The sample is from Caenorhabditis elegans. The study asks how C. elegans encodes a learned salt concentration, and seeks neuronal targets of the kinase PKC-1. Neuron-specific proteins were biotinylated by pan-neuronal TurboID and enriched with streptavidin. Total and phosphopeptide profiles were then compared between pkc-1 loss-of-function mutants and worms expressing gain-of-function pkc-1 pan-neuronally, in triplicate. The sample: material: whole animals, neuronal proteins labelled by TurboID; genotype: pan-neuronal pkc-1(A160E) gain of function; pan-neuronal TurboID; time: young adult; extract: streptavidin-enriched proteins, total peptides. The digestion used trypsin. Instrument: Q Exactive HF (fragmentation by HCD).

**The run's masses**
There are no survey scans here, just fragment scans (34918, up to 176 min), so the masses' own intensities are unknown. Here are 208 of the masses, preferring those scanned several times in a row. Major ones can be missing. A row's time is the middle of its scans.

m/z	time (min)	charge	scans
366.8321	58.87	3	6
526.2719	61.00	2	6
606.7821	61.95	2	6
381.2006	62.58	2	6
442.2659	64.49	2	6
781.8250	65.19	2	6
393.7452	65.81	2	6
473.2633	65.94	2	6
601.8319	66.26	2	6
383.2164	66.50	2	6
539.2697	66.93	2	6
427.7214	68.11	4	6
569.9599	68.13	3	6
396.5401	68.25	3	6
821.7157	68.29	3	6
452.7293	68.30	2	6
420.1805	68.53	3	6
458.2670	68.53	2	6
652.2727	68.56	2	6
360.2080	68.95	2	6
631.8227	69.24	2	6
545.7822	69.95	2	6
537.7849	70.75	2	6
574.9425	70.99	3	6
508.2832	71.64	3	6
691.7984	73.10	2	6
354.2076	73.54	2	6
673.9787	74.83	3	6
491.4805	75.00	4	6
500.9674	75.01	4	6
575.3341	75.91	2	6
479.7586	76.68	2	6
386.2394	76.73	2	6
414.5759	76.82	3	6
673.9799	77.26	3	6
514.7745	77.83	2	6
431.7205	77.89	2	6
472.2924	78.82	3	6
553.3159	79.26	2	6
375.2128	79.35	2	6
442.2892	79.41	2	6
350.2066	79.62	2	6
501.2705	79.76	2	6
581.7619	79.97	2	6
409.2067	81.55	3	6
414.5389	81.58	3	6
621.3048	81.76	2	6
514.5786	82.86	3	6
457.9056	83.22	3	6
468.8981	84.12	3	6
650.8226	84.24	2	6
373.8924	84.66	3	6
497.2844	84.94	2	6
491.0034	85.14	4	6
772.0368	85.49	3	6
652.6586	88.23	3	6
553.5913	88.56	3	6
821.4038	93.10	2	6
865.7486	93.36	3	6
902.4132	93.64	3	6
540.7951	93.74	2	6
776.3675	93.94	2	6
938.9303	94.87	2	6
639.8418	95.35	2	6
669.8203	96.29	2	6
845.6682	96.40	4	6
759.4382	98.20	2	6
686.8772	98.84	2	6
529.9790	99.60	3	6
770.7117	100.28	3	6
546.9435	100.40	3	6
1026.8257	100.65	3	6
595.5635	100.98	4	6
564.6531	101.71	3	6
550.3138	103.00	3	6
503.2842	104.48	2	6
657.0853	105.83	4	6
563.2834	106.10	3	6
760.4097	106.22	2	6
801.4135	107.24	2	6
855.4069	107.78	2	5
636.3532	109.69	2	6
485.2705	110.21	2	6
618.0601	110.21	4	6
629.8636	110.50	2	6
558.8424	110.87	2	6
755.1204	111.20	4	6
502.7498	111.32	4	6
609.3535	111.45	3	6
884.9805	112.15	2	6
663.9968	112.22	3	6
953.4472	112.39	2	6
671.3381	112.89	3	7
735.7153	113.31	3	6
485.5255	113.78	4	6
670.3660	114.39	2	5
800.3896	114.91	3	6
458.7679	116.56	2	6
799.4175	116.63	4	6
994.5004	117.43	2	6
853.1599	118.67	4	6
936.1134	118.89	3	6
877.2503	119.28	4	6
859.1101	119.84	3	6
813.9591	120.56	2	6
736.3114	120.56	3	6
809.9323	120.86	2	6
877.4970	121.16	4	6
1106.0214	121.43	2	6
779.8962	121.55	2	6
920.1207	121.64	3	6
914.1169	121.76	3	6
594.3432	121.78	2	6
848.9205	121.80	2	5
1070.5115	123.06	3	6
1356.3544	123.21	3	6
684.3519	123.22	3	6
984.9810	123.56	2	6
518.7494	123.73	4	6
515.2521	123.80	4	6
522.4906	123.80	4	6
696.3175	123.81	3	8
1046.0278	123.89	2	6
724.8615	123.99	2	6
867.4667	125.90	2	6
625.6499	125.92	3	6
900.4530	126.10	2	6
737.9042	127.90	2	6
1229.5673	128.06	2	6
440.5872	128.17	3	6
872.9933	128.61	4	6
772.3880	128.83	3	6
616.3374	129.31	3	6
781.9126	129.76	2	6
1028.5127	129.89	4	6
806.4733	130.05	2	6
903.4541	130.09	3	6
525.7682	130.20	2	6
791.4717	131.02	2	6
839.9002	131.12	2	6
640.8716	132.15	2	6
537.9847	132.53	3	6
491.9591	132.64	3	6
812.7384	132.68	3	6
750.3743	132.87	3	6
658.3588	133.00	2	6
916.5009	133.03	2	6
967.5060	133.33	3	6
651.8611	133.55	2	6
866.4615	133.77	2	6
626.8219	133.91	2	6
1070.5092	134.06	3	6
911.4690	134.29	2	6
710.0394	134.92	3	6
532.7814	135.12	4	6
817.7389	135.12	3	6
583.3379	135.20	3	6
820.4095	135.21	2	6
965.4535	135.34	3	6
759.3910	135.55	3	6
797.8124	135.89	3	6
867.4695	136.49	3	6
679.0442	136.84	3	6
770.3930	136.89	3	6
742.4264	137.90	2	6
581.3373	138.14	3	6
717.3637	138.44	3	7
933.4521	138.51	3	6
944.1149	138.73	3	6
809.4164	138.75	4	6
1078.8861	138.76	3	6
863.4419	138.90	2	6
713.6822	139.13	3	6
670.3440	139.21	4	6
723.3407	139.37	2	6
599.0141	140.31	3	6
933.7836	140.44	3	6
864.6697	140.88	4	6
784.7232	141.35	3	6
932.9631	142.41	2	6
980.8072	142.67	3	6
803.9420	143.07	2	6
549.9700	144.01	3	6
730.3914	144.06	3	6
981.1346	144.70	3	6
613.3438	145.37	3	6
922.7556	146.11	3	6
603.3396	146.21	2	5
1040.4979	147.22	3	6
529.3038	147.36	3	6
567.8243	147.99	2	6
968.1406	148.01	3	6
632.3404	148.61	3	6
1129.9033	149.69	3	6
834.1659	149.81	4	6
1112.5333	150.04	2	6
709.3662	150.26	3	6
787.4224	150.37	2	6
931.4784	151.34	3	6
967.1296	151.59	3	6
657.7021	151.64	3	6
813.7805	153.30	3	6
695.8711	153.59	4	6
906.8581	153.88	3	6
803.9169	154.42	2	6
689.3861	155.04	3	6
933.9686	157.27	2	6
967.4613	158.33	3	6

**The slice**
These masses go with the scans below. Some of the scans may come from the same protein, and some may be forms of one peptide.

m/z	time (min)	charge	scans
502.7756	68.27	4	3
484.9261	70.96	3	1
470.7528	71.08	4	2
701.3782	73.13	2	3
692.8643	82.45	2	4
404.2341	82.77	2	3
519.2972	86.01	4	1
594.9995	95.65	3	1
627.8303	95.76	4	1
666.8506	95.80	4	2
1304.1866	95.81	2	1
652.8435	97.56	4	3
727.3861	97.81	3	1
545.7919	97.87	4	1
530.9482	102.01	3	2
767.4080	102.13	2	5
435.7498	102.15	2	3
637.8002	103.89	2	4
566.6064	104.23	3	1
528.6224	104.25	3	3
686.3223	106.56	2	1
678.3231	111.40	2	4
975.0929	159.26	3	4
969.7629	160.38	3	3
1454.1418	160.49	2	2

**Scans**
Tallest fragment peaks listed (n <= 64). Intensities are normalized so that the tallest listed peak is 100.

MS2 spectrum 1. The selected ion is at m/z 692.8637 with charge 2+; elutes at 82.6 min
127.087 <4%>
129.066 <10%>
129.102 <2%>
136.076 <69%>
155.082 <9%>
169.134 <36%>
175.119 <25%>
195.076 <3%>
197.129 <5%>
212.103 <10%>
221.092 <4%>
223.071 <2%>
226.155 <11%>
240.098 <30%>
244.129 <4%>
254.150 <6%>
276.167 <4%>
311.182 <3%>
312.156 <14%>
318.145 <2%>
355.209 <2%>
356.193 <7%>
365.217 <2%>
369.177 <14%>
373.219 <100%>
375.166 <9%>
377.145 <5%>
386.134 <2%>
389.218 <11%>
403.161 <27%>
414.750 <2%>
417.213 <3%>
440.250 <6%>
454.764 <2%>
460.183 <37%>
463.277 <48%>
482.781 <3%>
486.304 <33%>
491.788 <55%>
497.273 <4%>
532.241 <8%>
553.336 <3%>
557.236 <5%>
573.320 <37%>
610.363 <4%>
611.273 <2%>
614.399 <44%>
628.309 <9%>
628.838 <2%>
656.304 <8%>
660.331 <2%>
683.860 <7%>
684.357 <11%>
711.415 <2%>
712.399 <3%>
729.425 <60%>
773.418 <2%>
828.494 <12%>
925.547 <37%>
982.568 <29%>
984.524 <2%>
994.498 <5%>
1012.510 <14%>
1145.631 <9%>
Annotation:
175.119 → y1
276.167 → y2
373.219 → y3
486.304 → y4
614.399 → y5
729.425 → y6
365.217 → y6++
828.494 → y7
414.750 → y7++
925.547 → y8
463.277 → y8++
982.568 → y9
491.788 → y9++
1145.631 → y10
573.320 → y10++
240.098 → b2
403.161 → b3
460.183 → b4
557.236 → b5
656.304 → b6
1012.510 → b9
355.209 → y3-H2O
356.193 → y3-NH3
711.415 → y6-H2O
712.399 → y6-NH3
454.764 → y8-NH3++
482.781 → y9-H2O++
628.838 → y11-NH3++
223.071 → b2-NH3
386.134 → b3-NH3
994.498 → b9-H2O
212.103 → a2
375.166 → a3
628.309 → a6
683.860 → p-H2O++
684.357 → p-NH3++
127.087 → int. GP-CO
155.082 → int. GP
169.134 → int. PV-CO
197.129 → int. PV
221.092 → int. YG
244.129 → int. DK
254.150 → int. GPV
312.156 → int. PVD
318.145 → int. YGP
369.177 → int. GPVD
417.213 → int. YGPV
440.250 → int. PVDK
553.336 → int. PVDKL
136.076 → immonium Y
Interpretation: (-17.03)-QQYGPVDKLPTR
Chance of being right: 99%
Lower-ranked matches: none
Protein: Pyruvate carboxylase 1 (pyc-1, O17732)

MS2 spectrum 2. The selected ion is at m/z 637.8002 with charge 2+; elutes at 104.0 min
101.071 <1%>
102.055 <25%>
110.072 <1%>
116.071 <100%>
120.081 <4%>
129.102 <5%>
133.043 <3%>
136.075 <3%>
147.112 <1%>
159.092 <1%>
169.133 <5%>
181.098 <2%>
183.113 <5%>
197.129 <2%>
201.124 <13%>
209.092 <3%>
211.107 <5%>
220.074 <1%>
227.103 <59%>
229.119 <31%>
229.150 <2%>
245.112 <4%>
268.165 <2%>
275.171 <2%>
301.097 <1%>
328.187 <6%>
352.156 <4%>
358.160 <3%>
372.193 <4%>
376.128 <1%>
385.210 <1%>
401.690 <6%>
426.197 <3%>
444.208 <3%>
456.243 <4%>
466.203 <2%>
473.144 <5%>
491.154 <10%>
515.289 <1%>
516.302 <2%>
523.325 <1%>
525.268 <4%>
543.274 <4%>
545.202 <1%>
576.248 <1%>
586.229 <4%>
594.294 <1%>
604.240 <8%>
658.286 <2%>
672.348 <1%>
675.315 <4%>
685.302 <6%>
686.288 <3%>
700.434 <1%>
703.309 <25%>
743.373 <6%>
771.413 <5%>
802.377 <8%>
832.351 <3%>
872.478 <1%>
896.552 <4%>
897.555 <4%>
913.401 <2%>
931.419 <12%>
Annotation:
116.071 → y1
245.112 → y2
376.128 → b4
491.154 → b5
604.240 → b6
703.309 → b7
802.377 → b8
931.419 → b9
227.103 → y2-H2O
301.097 → b3-H2O
473.144 → b5-H2O
586.229 → b6-H2O
685.302 → b7-H2O
913.401 → b9-H2O
133.043 → a1
220.074 → a2
576.248 → a6
675.315 → a7
201.124 → int. DL-CO
229.119 → int. DL
328.187 → int. DLV
358.160 → int. EVE
385.210 → int. GDLV
102.055 → immonium E
Interpretation: C(+57.02)SAGDLVVEVEP
Chance of being right: 99%
Lower-ranked matches: none
Protein: Pyruvate carboxylase 1 (pyc-1, O17732)

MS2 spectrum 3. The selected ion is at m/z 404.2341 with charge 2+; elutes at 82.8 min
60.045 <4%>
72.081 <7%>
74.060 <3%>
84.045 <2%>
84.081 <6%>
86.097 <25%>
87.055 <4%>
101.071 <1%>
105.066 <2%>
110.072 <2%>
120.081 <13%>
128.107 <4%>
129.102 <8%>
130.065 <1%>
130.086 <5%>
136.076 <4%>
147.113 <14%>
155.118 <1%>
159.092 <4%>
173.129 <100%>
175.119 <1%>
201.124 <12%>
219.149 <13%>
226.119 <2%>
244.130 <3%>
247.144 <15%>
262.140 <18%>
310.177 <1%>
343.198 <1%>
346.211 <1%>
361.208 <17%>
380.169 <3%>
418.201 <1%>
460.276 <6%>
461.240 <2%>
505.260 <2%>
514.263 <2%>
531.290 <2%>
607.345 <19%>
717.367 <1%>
Annotation:
147.113 → y1
262.140 → y2
361.208 → y3
460.276 → y4
607.345 → y5
201.124 → b2
129.102 → y1-H2O
130.086 → y1-NH3
244.130 → y2-H2O
343.198 → y3-H2O
60.045 → a1
173.129 → a2
219.149 → int. FV-CO
247.144 → int. FV
346.211 → int. FVV
461.240 → int. FVVD
72.081 → immonium V
84.081 → immonium K-NH3
86.097 → immonium L/I
120.081 → immonium F
Interpretation: SIFVVDK
Chance of being right: 99%
Lower-ranked matches: none
Protein: Pyruvate carboxylase 1 (pyc-1, O17732)
Probably co-isolated: HGNALWLNER (3+), giving y1 175.119, b4 380.169, y3 418.201, y4 531.290, y5 717.367

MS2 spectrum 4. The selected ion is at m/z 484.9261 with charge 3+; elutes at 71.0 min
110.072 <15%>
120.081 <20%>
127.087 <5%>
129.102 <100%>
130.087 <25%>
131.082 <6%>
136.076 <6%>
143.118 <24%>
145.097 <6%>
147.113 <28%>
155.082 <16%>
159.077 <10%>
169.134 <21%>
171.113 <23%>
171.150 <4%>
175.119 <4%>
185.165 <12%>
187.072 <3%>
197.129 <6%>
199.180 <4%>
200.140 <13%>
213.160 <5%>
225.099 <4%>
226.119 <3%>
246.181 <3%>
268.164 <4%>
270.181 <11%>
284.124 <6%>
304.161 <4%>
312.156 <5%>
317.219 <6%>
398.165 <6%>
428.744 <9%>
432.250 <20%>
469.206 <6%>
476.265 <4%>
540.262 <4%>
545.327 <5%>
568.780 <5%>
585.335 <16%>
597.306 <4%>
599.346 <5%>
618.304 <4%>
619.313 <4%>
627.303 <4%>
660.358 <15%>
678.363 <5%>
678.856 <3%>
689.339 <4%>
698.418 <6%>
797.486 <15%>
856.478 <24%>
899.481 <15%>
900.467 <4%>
Annotation:
147.113 → y1
246.181 → y2
317.219 → y3
432.250 → y4
545.327 → y5
660.358 → y6
856.478 → y8
428.744 → y8++
585.335 → y11++
678.363 → y13++
155.082 → b2
284.124 → b3
398.165 → b4
469.206 → b5
597.306 → b6
568.780 → b11++
129.102 → y1-H2O
130.087 → y1-NH3
127.087 → a2
312.156 → int. PVD
Interpretation: PGENAKPVDLDAVK
Chance of being right: 99%
Lower-ranked matches: none
Protein: Pyruvate carboxylase 1 (pyc-1, O17732)

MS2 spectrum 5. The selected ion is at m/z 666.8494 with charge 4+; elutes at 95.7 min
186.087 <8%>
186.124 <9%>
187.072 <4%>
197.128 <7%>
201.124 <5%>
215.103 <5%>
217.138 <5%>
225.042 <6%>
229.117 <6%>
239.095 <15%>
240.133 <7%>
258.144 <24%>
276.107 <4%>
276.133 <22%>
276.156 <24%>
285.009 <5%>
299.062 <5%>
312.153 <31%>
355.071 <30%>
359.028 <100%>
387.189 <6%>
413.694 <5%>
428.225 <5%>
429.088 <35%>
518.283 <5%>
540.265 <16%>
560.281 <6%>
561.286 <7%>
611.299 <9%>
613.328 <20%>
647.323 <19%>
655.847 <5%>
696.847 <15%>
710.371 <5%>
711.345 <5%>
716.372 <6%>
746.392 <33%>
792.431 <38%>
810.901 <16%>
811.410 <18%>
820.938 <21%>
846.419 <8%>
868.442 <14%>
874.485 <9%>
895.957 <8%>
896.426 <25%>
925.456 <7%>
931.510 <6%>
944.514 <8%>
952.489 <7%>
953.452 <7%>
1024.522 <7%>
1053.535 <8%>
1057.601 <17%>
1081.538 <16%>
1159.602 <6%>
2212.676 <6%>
Annotation:
276.156 → y2
518.283 → y4
647.323 → y5
746.392 → y6
874.485 → y7
1159.602 → y10
820.938 → y14++
613.328 → y22++++
215.103 → b2
428.225 → b4
711.345 → b7
896.426 → b9
1024.522 → b10
561.286 → b11++
696.847 → b13++
810.901 → b15++
846.419 → b16++
895.957 → b17++
716.372 → b20+++
258.144 → y2-H2O
387.189 → y3-H2O
811.410 → b15++ isotope
Interpretation: VDGRPGENAKPVD(+57.02)LDAVKVELEEK
Chance of being right: 35%
Lower-ranked matches: VDGRPGENAK(+57.02)PVDLDAVKVELEEK (prob. 35%)
The peaks do not settle the modification site.
Protein: Pyruvate carboxylase 1 (pyc-1, O17732), if the peptide is right

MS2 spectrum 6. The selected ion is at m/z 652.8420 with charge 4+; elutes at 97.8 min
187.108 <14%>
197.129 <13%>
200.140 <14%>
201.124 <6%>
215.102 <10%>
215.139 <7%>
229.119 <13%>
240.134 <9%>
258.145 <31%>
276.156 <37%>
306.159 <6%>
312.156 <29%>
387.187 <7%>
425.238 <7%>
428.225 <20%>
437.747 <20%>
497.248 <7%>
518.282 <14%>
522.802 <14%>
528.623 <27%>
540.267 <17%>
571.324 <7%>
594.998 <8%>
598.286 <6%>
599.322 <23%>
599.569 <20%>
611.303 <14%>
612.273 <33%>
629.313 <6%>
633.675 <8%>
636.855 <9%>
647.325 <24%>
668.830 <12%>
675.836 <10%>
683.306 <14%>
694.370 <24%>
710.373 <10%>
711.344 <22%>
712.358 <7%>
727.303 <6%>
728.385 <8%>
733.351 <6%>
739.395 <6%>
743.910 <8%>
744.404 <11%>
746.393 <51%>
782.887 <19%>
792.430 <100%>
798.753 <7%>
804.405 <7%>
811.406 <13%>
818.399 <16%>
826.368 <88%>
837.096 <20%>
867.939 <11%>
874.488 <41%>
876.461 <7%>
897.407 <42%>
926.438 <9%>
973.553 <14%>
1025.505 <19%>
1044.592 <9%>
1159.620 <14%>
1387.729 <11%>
Annotation:
276.156 → y2
518.282 → y4
647.325 → y5
746.393 → y6
874.488 → y7
437.747 → y7++
973.553 → y8
1044.592 → y9
522.802 → y9++
1159.620 → y10
636.855 → y11++
1387.729 → y12
694.370 → y12++
743.910 → y13++
792.430 → y14++
528.623 → y14+++
571.324 → y15+++
594.998 → y16+++
798.753 → y22+++
599.322 → y22++++
837.096 → y23+++
215.102 → b2
428.225 → b4
711.344 → b7
826.368 → b8
897.407 → b9
1025.505 → b10
668.830 → b13++
782.887 → b15++
818.399 → b16++
867.939 → b17++
258.145 → y2-H2O
387.187 → y3-H2O
629.313 → y5-H2O
728.385 → y6-H2O
187.108 → a2
197.129 → int. PV
200.140 → int. AK
201.124 → int. DL-CO
229.119 → int. DL
312.156 → int. PVD
425.238 → int. PVDL
540.267 → int. PVDLD
598.286 → int. PGEN(+0.98)AK
611.303 → int. PVDLDA
599.569 → y22++++ isotope
Interpretation: VDGRPGEN(+0.98)AKPVDLDAVKVELEEK
Chance of being right: 99%
Lower-ranked matches: none
Protein: Pyruvate carboxylase 1 (pyc-1, O17732)

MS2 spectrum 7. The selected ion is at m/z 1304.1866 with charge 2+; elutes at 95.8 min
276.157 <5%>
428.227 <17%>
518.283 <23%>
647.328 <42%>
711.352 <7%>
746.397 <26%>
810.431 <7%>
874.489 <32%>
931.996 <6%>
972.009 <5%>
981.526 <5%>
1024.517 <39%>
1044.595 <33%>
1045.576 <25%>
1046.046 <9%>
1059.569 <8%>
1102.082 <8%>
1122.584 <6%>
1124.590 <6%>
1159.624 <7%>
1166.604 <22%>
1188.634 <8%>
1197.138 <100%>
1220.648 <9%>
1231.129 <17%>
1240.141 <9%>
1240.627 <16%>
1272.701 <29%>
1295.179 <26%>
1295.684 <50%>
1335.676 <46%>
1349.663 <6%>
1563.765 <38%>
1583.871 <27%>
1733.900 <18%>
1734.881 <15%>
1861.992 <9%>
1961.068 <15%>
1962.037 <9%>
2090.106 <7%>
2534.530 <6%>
Compared with scan 6, the neutral mass is about 0.98 Da lighter. The peaks in common include scan 6's b7, y2, y4, y5, y6, y7, y9 and y10. Moved by the same mass: that scan's b10 to 1024.517.
Annotation:
276.157 → y2
518.283 → y4
647.328 → y5
746.397 → y6
874.489 → y7
1044.595 → y9
1159.624 → y10
1272.701 → y11
1583.871 → y14
1197.138 → y22++
428.227 → b4
711.352 → b7
1024.517 → b10
1220.648 → b12
1335.676 → b13
1563.765 → b15
1733.900 → b17
1861.992 → b18
1961.068 → b19
2090.106 → b20
1102.082 → b21++
1166.604 → b22++
1231.129 → b23++
1188.634 → y22-NH3++
972.009 → b19-H2O++
1295.179 → p-H2O++
1295.684 → p-NH3++
Interpretation: VDGRPGENAKPVDLDAVKVELEEK
Chance of being right: 99%
Lower-ranked matches: none
Protein: Pyruvate carboxylase 1 (pyc-1, O17732)

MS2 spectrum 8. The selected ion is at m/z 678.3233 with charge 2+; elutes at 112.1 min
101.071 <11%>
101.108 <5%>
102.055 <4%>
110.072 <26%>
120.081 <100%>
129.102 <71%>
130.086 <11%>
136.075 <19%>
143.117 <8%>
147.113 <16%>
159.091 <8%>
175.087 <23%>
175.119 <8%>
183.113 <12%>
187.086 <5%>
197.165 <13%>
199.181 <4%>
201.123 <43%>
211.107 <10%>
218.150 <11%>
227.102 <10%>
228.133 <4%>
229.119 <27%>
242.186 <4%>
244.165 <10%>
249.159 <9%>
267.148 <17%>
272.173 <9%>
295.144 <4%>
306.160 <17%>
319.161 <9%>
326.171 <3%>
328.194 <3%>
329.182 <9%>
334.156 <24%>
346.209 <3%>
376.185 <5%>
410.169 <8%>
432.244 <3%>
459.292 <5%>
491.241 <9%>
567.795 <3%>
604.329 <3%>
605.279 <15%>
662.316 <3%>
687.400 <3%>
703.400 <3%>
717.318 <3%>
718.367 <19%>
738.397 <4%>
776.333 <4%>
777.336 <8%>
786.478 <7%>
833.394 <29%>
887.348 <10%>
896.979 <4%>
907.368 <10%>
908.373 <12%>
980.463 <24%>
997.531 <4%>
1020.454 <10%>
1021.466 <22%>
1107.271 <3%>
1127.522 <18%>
Annotation:
175.119 → y1
306.160 → y2
491.241 → y4
605.279 → y5
718.367 → y6
833.394 → y7
980.463 → y8
1127.522 → y9
229.119 → b2
376.185 → b3
211.107 → b2-H2O
102.055 → a1
201.123 → a2
228.133 → int. LN
267.148 → int. FF-CO
295.144 → int. FF
410.169 → int. FFD
101.071 → immonium Q
120.081 → immonium F
Interpretation: EVFFDLNGQMR
Chance of being right: 99%
Lower-ranked matches: none
Protein: Pyruvate carboxylase 1 (pyc-1, O17732)
Probably co-isolated: KIIADNNLDHIVEVIQAK (3+), giving y1 147.113, y2 218.150, b2 242.186, y3 346.209, y4 459.292, y6 687.400, y7 786.478, b9 997.531

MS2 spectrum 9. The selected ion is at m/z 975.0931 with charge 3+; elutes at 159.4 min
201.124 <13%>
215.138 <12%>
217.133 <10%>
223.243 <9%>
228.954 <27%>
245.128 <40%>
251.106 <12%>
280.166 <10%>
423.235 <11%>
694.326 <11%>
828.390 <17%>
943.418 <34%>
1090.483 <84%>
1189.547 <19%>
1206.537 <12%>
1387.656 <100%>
Annotation:
423.235 → y3
828.390 → y6
943.418 → y7
1090.483 → y8
1189.547 → y9
1387.656 → y11
694.326 → y11++
215.138 → b2
201.124 → int. LS
217.133 → int. FP-CO
245.128 → int. FP
Interpretation: TLSEEDVM(+15.99)SYSMFPTVFDEFETFR
Chance of being right: 50%
Lower-ranked matches: TLSEEDVMSYSM(+15.99)FPTVFDEFETFR (prob. 40%)
The peaks do not settle the modification site.
Protein: Pyruvate carboxylase 1 (pyc-1, O17732)

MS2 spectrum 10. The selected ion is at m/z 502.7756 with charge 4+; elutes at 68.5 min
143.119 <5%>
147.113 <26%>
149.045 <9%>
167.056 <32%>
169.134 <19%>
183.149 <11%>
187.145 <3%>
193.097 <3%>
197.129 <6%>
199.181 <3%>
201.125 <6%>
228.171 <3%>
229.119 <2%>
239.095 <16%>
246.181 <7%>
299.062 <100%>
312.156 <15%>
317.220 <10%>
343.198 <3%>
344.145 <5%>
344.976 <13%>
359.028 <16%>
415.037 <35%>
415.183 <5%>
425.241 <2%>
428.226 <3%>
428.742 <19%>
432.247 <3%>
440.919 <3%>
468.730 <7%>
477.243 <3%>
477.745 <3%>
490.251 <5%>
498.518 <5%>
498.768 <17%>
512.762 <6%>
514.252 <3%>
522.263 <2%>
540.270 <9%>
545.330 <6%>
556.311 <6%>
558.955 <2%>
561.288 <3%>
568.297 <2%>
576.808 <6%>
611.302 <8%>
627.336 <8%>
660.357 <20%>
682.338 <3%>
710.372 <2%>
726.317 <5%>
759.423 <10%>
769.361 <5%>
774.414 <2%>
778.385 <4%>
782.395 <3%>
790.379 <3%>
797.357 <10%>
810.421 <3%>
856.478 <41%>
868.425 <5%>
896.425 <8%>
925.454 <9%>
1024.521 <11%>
Against scan 4, this peptide measures about 555.32 Da heavier. Shared peaks include scan 4's y1, y2, y3, y4, y5, y6, y8 and y8++. Moved by the same mass: that scan's b5 to 1024.521 (b10 here).
Annotation:
147.113 → y1
246.181 → y2
317.220 → y3
432.247 → y4
545.330 → y5
660.357 → y6
759.423 → y7
856.478 → y8
428.742 → y8++
627.336 → y18+++
228.171 → b2
343.198 → b3
477.243 → b9++
1024.521 → b10
512.762 → b10++
576.808 → b11++
468.730 → b9-NH3++
568.297 → b11-NH3++
498.518 → p-NH3++++
312.156 → int. PVD
344.145 → int. DLD
415.183 → int. DLDA
425.241 → int. PVDL
428.226 → int. VDGR
540.270 → int. PVDLD
611.302 → int. PVDLDA
Interpretation: KVDGRPGENAKPVDLDAVK
Chance of being right: 99%
Lower-ranked matches: none
Protein: Pyruvate carboxylase 1 (pyc-1, O17732)

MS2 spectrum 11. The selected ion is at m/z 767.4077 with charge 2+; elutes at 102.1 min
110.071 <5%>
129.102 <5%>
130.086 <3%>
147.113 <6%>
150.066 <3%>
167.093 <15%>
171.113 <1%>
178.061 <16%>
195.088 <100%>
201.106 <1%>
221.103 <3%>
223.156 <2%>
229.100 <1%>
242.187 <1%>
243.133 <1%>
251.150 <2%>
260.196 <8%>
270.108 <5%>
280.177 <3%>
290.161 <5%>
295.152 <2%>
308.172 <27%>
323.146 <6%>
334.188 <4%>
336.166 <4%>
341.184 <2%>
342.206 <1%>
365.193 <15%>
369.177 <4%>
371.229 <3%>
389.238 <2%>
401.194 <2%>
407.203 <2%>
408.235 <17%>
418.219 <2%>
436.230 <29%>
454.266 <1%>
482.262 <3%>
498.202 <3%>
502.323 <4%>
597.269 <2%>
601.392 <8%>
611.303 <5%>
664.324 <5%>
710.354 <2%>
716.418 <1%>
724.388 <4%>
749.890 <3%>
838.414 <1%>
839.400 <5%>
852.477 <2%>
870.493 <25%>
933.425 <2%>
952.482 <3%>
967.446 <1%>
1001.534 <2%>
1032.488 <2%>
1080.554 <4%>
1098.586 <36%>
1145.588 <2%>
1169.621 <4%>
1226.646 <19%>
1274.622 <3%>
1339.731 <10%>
Annotation:
147.113 → y1
260.196 → y2
389.238 → y3
502.323 → y4
601.392 → y5
716.418 → y6
870.493 → y8
1001.534 → y9
1098.586 → y10
1169.621 → y11
1226.646 → y12
1339.731 → y13
195.088 → b2
308.172 → b3
365.193 → b4
436.230 → b5
664.324 → b7
933.425 → b10
1032.488 → b11
1274.622 → b13
129.102 → y1-H2O
130.086 → y1-NH3
242.187 → y2-H2O
371.229 → y3-H2O
852.477 → y8-H2O
290.161 → b3-H2O
418.219 → b5-H2O
167.093 → a2
280.177 → a3
408.235 → a5
171.113 → int. IG
201.106 → int. PM-CO
223.156 → int. HI-CO
229.100 → int. PM
243.133 → int. LE
251.150 → int. HI
270.108 → int. PGD
369.177 → int. PGDV
482.262 → int. PGDVL
498.202 → int. PMPGD
597.269 → int. PMPGDV
611.303 → int. PGDVLE
110.071 → immonium H
Interpretation: GHIGAPMPGDVLELK
Chance of being right: 99%
Lower-ranked matches: none
Protein: Pyruvate carboxylase 1 (pyc-1, O17732)

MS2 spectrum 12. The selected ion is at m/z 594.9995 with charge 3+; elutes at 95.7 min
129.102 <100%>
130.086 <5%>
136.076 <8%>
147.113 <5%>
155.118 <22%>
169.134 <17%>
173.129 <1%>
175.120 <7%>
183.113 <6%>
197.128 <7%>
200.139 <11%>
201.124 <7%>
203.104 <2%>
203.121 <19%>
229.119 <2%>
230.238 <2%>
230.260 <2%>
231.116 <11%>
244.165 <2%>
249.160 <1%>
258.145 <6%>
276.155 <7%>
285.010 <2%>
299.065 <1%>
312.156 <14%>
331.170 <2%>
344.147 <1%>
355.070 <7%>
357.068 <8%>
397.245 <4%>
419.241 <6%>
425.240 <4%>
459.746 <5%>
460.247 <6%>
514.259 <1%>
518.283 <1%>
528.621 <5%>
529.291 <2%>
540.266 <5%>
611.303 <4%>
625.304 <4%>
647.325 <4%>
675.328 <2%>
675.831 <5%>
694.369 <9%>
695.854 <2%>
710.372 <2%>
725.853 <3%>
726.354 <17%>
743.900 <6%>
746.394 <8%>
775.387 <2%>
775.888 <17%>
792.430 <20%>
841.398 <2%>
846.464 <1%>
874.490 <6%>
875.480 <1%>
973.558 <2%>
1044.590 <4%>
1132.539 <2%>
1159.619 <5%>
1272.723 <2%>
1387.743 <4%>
Relative to scan 7, this peptide measures about 824.38 Da lighter. The peaks in common include that scan's y2, y4, y5, y6, y7, y9 and y10. Moved by the same mass: scan 7's b10 to 200.139 (b2 here).
Annotation:
147.113 → y1
276.155 → y2
203.104 → y3++
518.283 → y4
647.325 → y5
746.394 → y6
874.490 → y7
973.558 → y8
1044.590 → y9
1159.619 → y10
1387.743 → y12
694.369 → y12++
743.900 → y13++
792.430 → y14++
528.621 → y14+++
200.139 → b2
129.102 → y1-H2O
130.086 → y1-NH3
258.145 → y2-H2O
183.113 → b2-NH3
312.156 → int. PVD
344.147 → int. DLD
425.240 → int. PVDL
540.266 → int. PVDLD
611.303 → int. PVDLDA
Interpretation: AKPVDLDAVKVELEEK
Chance of being right: 99%
Lower-ranked matches: none
Protein: Pyruvate carboxylase 1 (pyc-1, O17732)

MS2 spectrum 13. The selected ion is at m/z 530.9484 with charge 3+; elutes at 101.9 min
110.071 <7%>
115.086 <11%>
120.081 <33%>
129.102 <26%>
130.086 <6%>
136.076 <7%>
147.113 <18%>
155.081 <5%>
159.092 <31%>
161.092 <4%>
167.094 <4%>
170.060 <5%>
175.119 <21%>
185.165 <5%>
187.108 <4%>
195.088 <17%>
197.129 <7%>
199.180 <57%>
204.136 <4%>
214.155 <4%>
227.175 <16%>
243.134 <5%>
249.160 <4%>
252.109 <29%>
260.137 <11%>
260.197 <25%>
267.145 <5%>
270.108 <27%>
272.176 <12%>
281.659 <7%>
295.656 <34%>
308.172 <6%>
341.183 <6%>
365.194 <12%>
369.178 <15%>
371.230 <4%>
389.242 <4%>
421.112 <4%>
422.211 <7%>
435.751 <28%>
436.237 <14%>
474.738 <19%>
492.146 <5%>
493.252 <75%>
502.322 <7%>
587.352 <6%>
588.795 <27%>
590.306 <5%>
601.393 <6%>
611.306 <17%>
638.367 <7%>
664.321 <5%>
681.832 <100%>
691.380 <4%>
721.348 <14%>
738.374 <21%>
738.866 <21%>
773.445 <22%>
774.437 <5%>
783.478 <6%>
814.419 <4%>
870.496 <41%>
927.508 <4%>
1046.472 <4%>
Annotation:
147.113 → y1
260.197 → y2
389.242 → y3
502.322 → y4
601.393 → y5
773.445 → y7
870.496 → y8
435.751 → y8++
252.109 → b2
365.194 → b3
422.211 → b4
493.252 → b5
590.306 → b6
295.656 → b6++
721.348 → b7
129.102 → y1-H2O
130.086 → y1-NH3
371.230 → y3-H2O
270.108 → int. PGD
308.172 → int. HIG
369.178 → int. PGDV
611.306 → int. PGDVLE
110.071 → immonium H
Interpretation: (+57.02)-GHIGAPMPGDVLELK
Chance of being right: 40%
Lower-ranked matches: GH(+57.02)IGAPMPGDVLELK (prob. 30%)
The peaks do not settle the modification site.
Protein: Pyruvate carboxylase 1 (pyc-1, O17732), if the peptide is right

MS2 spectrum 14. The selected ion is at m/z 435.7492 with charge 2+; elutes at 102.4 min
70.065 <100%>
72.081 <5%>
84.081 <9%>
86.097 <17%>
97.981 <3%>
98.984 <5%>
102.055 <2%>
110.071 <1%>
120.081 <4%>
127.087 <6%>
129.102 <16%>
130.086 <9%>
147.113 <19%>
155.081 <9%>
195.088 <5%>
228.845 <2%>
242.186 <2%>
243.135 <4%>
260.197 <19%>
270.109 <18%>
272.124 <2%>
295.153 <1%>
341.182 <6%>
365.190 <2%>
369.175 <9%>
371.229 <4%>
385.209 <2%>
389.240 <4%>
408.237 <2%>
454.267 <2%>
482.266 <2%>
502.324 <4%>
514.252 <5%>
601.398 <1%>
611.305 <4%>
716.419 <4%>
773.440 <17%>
Relative to scan 11, the neutral mass is about 663.32 Da lighter. The peaks in common include scan 11's y1, y2, y3, y4, y5 and y6. Moved by the same mass: that scan's b10 to 270.109 (b3 here), b11 to 369.175 (b4 here), b13 to 611.305 (b6 here).
Annotation:
147.113 → y1
260.197 → y2
389.240 → y3
502.324 → y4
601.398 → y5
716.419 → y6
773.440 → y7
155.081 → b2
270.109 → b3
369.175 → b4
482.266 → b5
611.305 → b6
129.102 → y1-H2O
130.086 → y1-NH3
242.186 → y2-H2O
371.229 → y3-H2O
127.087 → a2
341.182 → a4
454.267 → a5
243.135 → int. LE
272.124 → int. GDV
385.209 → int. GDVL
70.065 → immonium P
72.081 → immonium V
84.081 → immonium K-NH3
86.097 → immonium L/I
102.055 → immonium E
Interpretation: PGDVLELK
Chance of being right: 99%
Lower-ranked matches: none
Protein: Pyruvate carboxylase 1 (pyc-1, O17732)

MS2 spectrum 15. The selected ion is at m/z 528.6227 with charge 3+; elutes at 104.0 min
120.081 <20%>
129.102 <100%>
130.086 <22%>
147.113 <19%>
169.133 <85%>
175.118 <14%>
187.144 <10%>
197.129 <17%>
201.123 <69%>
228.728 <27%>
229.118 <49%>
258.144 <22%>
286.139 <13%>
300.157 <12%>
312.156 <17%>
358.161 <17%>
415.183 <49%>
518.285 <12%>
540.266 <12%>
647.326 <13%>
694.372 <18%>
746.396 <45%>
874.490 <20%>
Compared with scan 12, the neutral mass is about 199.13 Da lighter. Shared peaks include that scan's y1, y4, y5, y6, y7 and y12++.
Annotation:
147.113 → y1
518.285 → y4
647.326 → y5
746.396 → y6
874.490 → y7
694.372 → y12++
197.129 → b2
312.156 → b3
540.266 → b5
129.102 → y1-H2O
130.086 → y1-NH3
258.144 → y2-H2O
169.133 → a2
201.123 → int. DL-CO
229.118 → int. DL
286.139 → int. DAV
300.157 → int. LDA
415.183 → int. DLDA
Interpretation: PVDLDAVKVELEEK
Chance of being right: 99%
Lower-ranked matches: none
Protein: Pyruvate carboxylase 1 (pyc-1, O17732)

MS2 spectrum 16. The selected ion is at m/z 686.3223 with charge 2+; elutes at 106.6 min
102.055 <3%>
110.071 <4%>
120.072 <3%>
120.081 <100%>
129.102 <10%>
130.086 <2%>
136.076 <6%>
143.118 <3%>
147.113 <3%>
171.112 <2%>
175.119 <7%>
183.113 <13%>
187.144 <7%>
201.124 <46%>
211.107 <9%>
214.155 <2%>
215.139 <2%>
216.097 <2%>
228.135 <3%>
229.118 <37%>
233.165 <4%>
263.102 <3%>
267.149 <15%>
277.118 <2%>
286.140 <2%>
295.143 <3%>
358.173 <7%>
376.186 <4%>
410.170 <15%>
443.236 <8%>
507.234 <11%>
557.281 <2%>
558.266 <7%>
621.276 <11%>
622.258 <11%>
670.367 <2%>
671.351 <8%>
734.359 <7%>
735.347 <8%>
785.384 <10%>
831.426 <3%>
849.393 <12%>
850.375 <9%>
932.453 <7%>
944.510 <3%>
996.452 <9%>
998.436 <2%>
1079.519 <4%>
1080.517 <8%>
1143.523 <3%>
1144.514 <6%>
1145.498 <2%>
Compared with scan 8, the neutral mass is about 16.00 Da heavier. Recurring here: scan 8's b2, b3 and y1. Moved by the same mass: scan 8's y4 to 507.234, y5 to 621.276, y6 to 734.359, y7 to 849.393, y8 to 996.452.
Annotation:
175.119 → y1
507.234 → y4
621.276 → y5
734.359 → y6
849.393 → y7
996.452 → y8
1143.523 → y9
229.118 → b2
376.186 → b3
443.236 → y4-CH4SO
557.281 → y5-CH4SO
785.384 → y7-CH4SO
932.453 → y8-CH4SO
1079.519 → y9-CH4SO
211.107 → b2-H2O
358.173 → b3-H2O
102.055 → a1
201.124 → a2
228.135 → int. LN
263.102 → int. FD
267.149 → int. FF-CO
295.143 → int. FF
410.170 → int. FFD
120.081 → immonium F
Interpretation: EVFFDLNGQM(+15.99)R
Chance of being right: 99%
Lower-ranked matches: none
Protein: Pyruvate carboxylase 1 (pyc-1, O17732)

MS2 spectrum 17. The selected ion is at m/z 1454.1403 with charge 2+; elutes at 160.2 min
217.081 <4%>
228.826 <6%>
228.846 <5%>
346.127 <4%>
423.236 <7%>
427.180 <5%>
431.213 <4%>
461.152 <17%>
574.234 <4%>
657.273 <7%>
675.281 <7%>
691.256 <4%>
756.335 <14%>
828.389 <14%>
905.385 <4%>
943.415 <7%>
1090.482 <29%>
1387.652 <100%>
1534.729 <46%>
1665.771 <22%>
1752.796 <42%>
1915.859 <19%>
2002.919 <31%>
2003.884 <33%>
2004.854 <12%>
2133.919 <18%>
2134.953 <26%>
Annotation:
423.236 → y3
828.389 → y6
943.415 → y7
1090.482 → y8
1387.652 → y11
1534.729 → y12
1665.771 → y13
1752.796 → y14
1915.859 → y15
2133.919 → y17
431.213 → b4
675.281 → b6
905.385 → b8
657.273 → b6-H2O
756.335 → b7-H2O
217.081 → int. SE
346.127 → int. SEE
461.152 → int. SEED
Interpretation: TLSEEDVMSYSMFPTVFDEFETFR
Chance of being right: 99%
Lower-ranked matches: none
Protein: Pyruvate carboxylase 1 (pyc-1, O17732)

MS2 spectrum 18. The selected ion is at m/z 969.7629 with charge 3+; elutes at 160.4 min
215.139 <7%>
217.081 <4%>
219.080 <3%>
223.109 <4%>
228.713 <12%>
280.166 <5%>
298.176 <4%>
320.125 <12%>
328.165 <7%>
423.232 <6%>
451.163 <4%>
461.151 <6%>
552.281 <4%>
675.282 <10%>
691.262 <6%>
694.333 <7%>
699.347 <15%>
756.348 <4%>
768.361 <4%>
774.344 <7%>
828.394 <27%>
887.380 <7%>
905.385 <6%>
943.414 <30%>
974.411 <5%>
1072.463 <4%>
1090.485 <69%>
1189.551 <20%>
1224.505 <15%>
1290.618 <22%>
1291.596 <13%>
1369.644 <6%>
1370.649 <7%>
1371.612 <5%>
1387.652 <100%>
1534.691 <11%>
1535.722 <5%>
Same neutral mass as scan 17, in a different charge state and at about the same time. Shared peaks include scan 17's b6, b8, y3, y6, y7, y8 and y11.
Annotation:
423.232 → y3
552.281 → y4
699.347 → y5
828.394 → y6
943.414 → y7
1090.485 → y8
1189.551 → y9
1290.618 → y10
1387.652 → y11
694.333 → y11++
215.139 → b2
675.282 → b6
774.344 → b7
905.385 → b8
1072.463 → y8-H2O
1369.644 → y11-H2O
1370.649 → y11-NH3
756.348 → b7-H2O
887.380 → b8-H2O
974.411 → b9-H2O
1224.505 → b11-H2O
217.081 → int. SE
219.080 → int. MS
280.166 → int. PTV-H2O
298.176 → int. PTV
461.151 → int. SEED
Interpretation: TLSEEDVMSYSMFPTVFDEFETFR
Chance of being right: 99%
Lower-ranked matches: none
Protein: Pyruvate carboxylase 1 (pyc-1, O17732)

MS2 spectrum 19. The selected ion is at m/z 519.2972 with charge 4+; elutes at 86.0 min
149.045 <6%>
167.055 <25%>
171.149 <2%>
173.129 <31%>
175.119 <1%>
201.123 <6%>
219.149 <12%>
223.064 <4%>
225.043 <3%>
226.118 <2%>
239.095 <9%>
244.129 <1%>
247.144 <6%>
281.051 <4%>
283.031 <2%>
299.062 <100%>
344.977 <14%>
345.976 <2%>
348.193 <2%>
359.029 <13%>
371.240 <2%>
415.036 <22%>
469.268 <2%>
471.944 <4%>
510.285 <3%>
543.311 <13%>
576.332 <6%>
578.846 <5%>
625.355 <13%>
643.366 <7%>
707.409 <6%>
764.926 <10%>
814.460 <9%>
Annotation:
175.119 → y1
371.240 → y6++
578.846 → y10++
643.366 → y11++
707.409 → y12++
471.944 → y12+++
764.926 → y13++
510.285 → y13+++
814.460 → y14++
543.311 → y14+++
576.332 → y15+++
625.355 → y16+++
469.268 → y16++++
201.123 → b2
348.193 → b3
173.129 → a2
Interpretation: SIFVVDKEASKEIVTRPR
Chance of being right: 99%
Lower-ranked matches: none
Protein: Pyruvate carboxylase 1 (pyc-1, O17732)

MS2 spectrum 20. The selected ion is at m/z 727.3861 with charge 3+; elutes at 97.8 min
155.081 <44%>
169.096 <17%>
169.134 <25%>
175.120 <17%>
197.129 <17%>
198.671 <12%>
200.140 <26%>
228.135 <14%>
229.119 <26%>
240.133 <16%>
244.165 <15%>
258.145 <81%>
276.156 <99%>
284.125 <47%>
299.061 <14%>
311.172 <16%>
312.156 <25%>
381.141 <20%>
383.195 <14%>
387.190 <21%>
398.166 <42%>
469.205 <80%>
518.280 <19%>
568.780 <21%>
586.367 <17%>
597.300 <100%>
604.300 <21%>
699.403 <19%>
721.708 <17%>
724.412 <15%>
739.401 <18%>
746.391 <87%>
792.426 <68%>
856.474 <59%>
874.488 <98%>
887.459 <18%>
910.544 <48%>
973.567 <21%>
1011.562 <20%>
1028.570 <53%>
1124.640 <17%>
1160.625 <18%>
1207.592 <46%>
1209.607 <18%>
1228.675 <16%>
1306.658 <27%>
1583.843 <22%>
Compared with scan 12, this peptide measures about 397.16 Da heavier. Recurring here: scan 12's y2, y4, y6, y7, y8 and y14++. Shifted by that mass: that scan's b2 to 597.300 (b6 here).
Annotation:
276.156 → y2
518.280 → y4
746.391 → y6
874.488 → y7
973.567 → y8
1583.843 → y14
792.426 → y14++
856.474 → y15++
155.081 → b2
284.125 → b3
398.166 → b4
469.205 → b5
597.300 → b6
568.780 → b11++
1207.592 → b12
604.300 → b12++
1306.658 → b13
258.145 → y2-H2O
387.190 → y3-H2O
381.141 → b4-NH3
721.708 → p-NH3+++
169.134 → int. PV-CO
197.129 → int. PV
200.140 → int. AK
229.119 → int. DL
312.156 → int. PVD
Interpretation: PGENAKPVDLDAVKVELEEK
Chance of being right: 99%
Lower-ranked matches: none
Protein: Pyruvate carboxylase 1 (pyc-1, O17732)

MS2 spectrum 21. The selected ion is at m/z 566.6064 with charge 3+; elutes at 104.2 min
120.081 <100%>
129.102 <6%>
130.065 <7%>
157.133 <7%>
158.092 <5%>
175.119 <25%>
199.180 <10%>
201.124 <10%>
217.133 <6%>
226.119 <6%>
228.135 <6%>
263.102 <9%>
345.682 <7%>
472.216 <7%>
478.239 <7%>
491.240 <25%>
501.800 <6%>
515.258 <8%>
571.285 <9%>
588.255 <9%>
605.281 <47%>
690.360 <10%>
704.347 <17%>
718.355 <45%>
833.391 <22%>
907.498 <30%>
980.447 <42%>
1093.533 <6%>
Relative to scan 8, this peptide measures about 342.17 Da heavier. Recurring here: scan 8's y1, y4, y5 and y7. Moved by the same mass: that scan's b2 to 571.285 (b5 here), b3 to 718.355 (b6 here).
Annotation:
175.119 → y1
491.240 → y4
605.281 → y5
833.391 → y7
472.216 → b4
571.285 → b5
718.355 → b6
980.447 → b8
1093.533 → b9
158.092 → y1-NH3
588.255 → y5-NH3
690.360 → a6
228.135 → int. LN
263.102 → int. FD
120.081 → immonium F
Interpretation: GEREVFFDLNGQMR
Chance of being right: 99%
Lower-ranked matches: none
Protein: Pyruvate carboxylase 1 (pyc-1, O17732)

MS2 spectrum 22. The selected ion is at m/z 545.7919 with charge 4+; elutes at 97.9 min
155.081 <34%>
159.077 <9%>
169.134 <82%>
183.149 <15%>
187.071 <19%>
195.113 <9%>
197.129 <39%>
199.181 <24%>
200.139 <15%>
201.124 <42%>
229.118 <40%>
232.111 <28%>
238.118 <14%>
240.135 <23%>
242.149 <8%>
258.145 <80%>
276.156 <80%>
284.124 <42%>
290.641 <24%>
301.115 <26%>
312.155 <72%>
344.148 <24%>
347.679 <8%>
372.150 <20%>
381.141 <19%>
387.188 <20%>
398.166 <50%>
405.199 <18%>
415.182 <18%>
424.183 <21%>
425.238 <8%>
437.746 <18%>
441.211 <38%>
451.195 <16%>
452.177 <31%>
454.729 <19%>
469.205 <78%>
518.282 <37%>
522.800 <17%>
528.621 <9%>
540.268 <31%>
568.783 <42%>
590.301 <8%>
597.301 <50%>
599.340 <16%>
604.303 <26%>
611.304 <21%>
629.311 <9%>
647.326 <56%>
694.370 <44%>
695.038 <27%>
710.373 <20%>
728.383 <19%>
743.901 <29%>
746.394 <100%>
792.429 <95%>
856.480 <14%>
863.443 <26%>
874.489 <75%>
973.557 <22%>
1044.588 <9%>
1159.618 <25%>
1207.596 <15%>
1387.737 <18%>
Same neutral mass as scan 20, at another charge and at about the same time. The peaks in common include scan 20's b12++, y2, y4, y6, y7, y8, y14++ and y15++.
Annotation:
276.156 → y2
405.199 → y3
518.282 → y4
647.326 → y5
746.394 → y6
874.489 → y7
437.746 → y7++
973.557 → y8
1044.588 → y9
522.800 → y9++
1159.618 → y10
1387.737 → y12
694.370 → y12++
743.901 → y13++
792.429 → y14++
528.621 → y14+++
856.480 → y15++
695.038 → y19+++
155.081 → b2
284.124 → b3
398.166 → b4
469.205 → b5
597.301 → b6
347.679 → b7++
454.729 → b9++
568.783 → b11++
1207.596 → b12
604.303 → b12++
258.145 → y2-H2O
387.188 → y3-H2O
629.311 → y5-H2O
728.383 → y6-H2O
381.141 → b4-NH3
451.195 → b5-H2O
452.177 → b5-NH3
290.641 → b6-NH3++
441.211 → a5
159.077 → int. GE-CO
169.134 → int. PV-CO
187.071 → int. GE
197.129 → int. PV
200.139 → int. AK
201.124 → int. DL-CO
229.118 → int. DL
301.115 → int. GEN
312.155 → int. PVD
344.148 → int. DLD
372.150 → int. GENA
415.182 → int. DLDA
425.238 → int. PVDL
540.268 → int. PVDLD
611.304 → int. PVDLDA
Interpretation: PGENAKPVDLDAVKVELEEK
Chance of being right: 99%
Lower-ranked matches: none
Protein: Pyruvate carboxylase 1 (pyc-1, O17732)

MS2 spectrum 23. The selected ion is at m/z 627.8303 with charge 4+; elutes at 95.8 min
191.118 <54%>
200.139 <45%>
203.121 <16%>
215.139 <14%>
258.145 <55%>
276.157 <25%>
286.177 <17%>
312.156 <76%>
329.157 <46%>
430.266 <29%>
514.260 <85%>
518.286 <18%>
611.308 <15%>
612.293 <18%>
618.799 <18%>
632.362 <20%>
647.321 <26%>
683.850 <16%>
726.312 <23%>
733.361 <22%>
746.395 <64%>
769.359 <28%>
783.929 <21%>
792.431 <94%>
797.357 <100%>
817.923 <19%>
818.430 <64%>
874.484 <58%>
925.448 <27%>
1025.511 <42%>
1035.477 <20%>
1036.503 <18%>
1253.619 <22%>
Compared with scan 7, the neutral mass is about 99.07 Da lighter. Shared peaks include scan 7's y2, y4, y5, y6 and y7. Shifted by that mass: that scan's b4 to 329.157 (b3 here), b10 to 925.448 (b9 here).
Annotation:
276.157 → y2
518.286 → y4
647.321 → y5
746.395 → y6
874.484 → y7
792.431 → y14++
329.157 → b3
726.312 → b7
797.357 → b8
925.448 → b9
618.799 → b12++
817.923 → b16++
258.145 → y2-H2O
783.929 → y14-NH3++
769.359 → a8
200.139 → int. AK
312.156 → int. PVD
611.308 → int. PVDLDA
Interpretation: DGRPGENAKPVDLDAVKVELEEK
Chance of being right: 90%
Lower-ranked matches: none
Protein: Pyruvate carboxylase 1 (pyc-1, O17732)

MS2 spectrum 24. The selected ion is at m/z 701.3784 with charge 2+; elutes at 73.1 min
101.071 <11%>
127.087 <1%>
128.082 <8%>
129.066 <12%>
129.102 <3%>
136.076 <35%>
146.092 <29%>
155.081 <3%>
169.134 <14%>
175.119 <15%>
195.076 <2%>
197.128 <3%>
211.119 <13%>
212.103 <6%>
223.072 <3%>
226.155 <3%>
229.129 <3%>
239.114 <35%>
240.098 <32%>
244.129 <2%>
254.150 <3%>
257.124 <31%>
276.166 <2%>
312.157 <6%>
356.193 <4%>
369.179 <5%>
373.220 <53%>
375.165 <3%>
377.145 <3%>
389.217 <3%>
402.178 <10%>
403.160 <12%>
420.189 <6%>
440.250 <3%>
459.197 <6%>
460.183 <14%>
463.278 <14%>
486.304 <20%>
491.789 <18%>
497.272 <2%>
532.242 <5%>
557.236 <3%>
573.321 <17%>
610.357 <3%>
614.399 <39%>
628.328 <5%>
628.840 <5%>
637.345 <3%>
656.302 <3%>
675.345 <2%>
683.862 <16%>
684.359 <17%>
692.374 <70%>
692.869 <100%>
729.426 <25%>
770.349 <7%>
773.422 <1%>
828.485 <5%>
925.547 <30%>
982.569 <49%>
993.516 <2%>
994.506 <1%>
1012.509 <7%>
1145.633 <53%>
Against scan 1, the neutral mass is about 17.03 Da heavier. Shared peaks include that scan's y5, y6, y8, y8++, y9, y9++, y10 and y10++. Moved by the same mass: that scan's b2 to 257.124, b3 to 420.189.
Annotation:
175.119 → y1
276.166 → y2
373.220 → y3
486.304 → y4
614.399 → y5
729.426 → y6
925.547 → y8
463.278 → y8++
982.569 → y9
491.789 → y9++
1145.633 → y10
573.321 → y10++
637.345 → y11++
257.124 → b2
420.189 → b3
356.193 → y3-NH3
628.840 → y11-NH3++
239.114 → b2-H2O
240.098 → b2-NH3
402.178 → b3-H2O
403.160 → b3-NH3
459.197 → b4-H2O
460.183 → b4-NH3
557.236 → b5-NH3
656.302 → b6-NH3
770.349 → b7-H2O
1012.509 → b9-NH3
101.071 → a1
229.129 → a2
692.374 → p-H2O++
692.869 → p-NH3++
127.087 → int. GP-CO
155.081 → int. GP
169.134 → int. PV-CO
197.128 → int. PV
244.129 → int. DK
254.150 → int. GPV
312.157 → int. PVD
369.179 → int. GPVD
440.250 → int. PVDK
136.076 → immonium Y
Interpretation: QQYGPVDKLPTR
Chance of being right: 99%
Lower-ranked matches: none
Protein: Pyruvate carboxylase 1 (pyc-1, O17732)

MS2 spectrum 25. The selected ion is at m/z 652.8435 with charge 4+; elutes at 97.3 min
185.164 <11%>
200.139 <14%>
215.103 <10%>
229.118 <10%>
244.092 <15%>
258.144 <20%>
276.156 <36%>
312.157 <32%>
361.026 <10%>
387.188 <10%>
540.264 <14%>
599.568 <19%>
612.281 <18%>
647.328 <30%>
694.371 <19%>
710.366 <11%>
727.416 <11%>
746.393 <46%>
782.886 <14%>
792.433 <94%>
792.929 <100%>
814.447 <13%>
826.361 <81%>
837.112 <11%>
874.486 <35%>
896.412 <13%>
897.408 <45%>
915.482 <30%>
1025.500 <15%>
The same precursor as scan 6. Recurring here: that scan's b10, b15++, y2, y5, y6, y7, y12++ and y14++.
Annotation:
276.156 → y2
647.328 → y5
746.393 → y6
874.486 → y7
694.371 → y12++
792.433 → y14++
215.103 → b2
826.361 → b8
897.408 → b9
1025.500 → b10
782.886 → b15++
258.144 → y2-H2O
387.188 → y3-H2O
200.139 → int. AK
229.118 → int. DL
312.157 → int. PVD
540.264 → int. PVDLD
792.929 → y14++ isotope
Interpretation: VDGRPGEN(+0.98)AKPVDLDAVKVELEEK
Chance of being right: 85%
Lower-ranked matches: none
Protein: Pyruvate carboxylase 1 (pyc-1, O17732)

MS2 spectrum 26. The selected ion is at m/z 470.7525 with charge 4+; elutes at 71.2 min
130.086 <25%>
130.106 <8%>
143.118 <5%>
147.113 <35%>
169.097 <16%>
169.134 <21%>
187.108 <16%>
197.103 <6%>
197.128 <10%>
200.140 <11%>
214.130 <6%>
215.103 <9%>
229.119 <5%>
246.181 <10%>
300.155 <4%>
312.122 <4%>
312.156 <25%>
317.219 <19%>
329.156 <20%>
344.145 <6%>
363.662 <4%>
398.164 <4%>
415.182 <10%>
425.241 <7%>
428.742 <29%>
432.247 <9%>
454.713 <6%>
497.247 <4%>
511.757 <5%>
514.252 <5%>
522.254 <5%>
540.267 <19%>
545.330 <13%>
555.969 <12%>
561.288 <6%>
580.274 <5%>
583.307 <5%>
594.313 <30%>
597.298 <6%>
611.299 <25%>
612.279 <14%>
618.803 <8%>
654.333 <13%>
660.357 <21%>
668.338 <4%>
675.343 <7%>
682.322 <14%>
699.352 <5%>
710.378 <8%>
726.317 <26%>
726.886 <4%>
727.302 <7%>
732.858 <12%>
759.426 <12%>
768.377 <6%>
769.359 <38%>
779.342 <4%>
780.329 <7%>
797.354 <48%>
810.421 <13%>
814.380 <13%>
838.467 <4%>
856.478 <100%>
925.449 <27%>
Against scan 10, the neutral mass is about 128.09 Da lighter. Recurring here: scan 10's y2, y3, y4, y5, y6, y7, y8 and y8++. Shifted by that mass: scan 10's b3 to 215.103 (b2 here).
Annotation:
147.113 → y1
246.181 → y2
317.219 → y3
432.247 → y4
545.330 → y5
660.357 → y6
759.426 → y7
856.478 → y8
428.742 → y8++
726.886 → y14++
555.969 → y16+++
594.313 → y17+++
215.103 → b2
561.288 → b11++
668.338 → b13++
130.086 → y1-NH3
838.467 → y8-H2O
187.108 → a2
169.134 → int. PV-CO
197.128 → int. PV
200.140 → int. AK
214.130 → int. GR
229.119 → int. DL
300.155 → int. LDA
312.156 → int. PVD
329.156 → int. DGR
344.145 → int. DLD
415.182 → int. DLDA
425.241 → int. PVDL
540.267 → int. PVDLD
597.298 → int. PGENAK
Interpretation: VDGRPGENAKPVDLDAVK
Chance of being right: 99%
Lower-ranked matches: none
Protein: Pyruvate carboxylase 1 (pyc-1, O17732)

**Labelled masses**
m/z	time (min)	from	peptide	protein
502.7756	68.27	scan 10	KVDGRPGENAKPVDLDAVK	pyc-1
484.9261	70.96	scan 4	PGENAKPVDLDAVK	pyc-1
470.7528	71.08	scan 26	VDGRPGENAKPVDLDAVK	pyc-1
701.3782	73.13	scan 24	QQYGPVDKLPTR	pyc-1
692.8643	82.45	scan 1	(-17.03)-QQYGPVDKLPTR	pyc-1
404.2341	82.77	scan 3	SIFVVDK	pyc-1
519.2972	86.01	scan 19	SIFVVDKEASKEIVTRPR	pyc-1
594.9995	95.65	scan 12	AKPVDLDAVKVELEEK	pyc-1
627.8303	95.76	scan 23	DGRPGENAKPVDLDAVKVELEEK	pyc-1
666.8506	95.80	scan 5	VDGRPGENAKPVD(+57.02)LDAVKVELEEK (only a guess)	pyc-1, if the peptide is right
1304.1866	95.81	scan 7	VDGRPGENAKPVDLDAVKVELEEK	pyc-1
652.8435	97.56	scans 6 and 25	VDGRPGEN(+0.98)AKPVDLDAVKVELEEK	pyc-1
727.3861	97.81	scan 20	PGENAKPVDLDAVKVELEEK	pyc-1
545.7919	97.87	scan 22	PGENAKPVDLDAVKVELEEK	pyc-1
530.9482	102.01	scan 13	(+57.02)-GHIGAPMPGDVLELK (only a guess)	pyc-1, if the peptide is right
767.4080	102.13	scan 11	GHIGAPMPGDVLELK	pyc-1
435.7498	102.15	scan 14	PGDVLELK	pyc-1
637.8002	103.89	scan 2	C(+57.02)SAGDLVVEVEP	pyc-1
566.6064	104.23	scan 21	GEREVFFDLNGQMR	pyc-1
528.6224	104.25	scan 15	PVDLDAVKVELEEK	pyc-1
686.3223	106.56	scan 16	EVFFDLNGQM(+15.99)R	pyc-1
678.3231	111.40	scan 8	EVFFDLNGQMR	pyc-1
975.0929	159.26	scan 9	TLSEEDVM(+15.99)SYSMFPTVFDEFETFR (site uncertain)	pyc-1
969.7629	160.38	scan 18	TLSEEDVMSYSMFPTVFDEFETFR	pyc-1
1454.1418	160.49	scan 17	TLSEEDVMSYSMFPTVFDEFETFR	pyc-1

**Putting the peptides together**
- Scans 1, 2, 3, 4, 6, 7, 8, 9, 10, 11, 12, 14, 15, 16, 17, 18, 19, 20, 21, 22, 23, 24, 25 and 26: 17 peptides of Pyruvate carboxylase 1 (pyc-1, O17732). These scans cover residues 969-993, 997-1032, 1068-1099, 1106-1120 and 1164-1175 of its 1175 residues. Scans 5 and 13 may belong here too.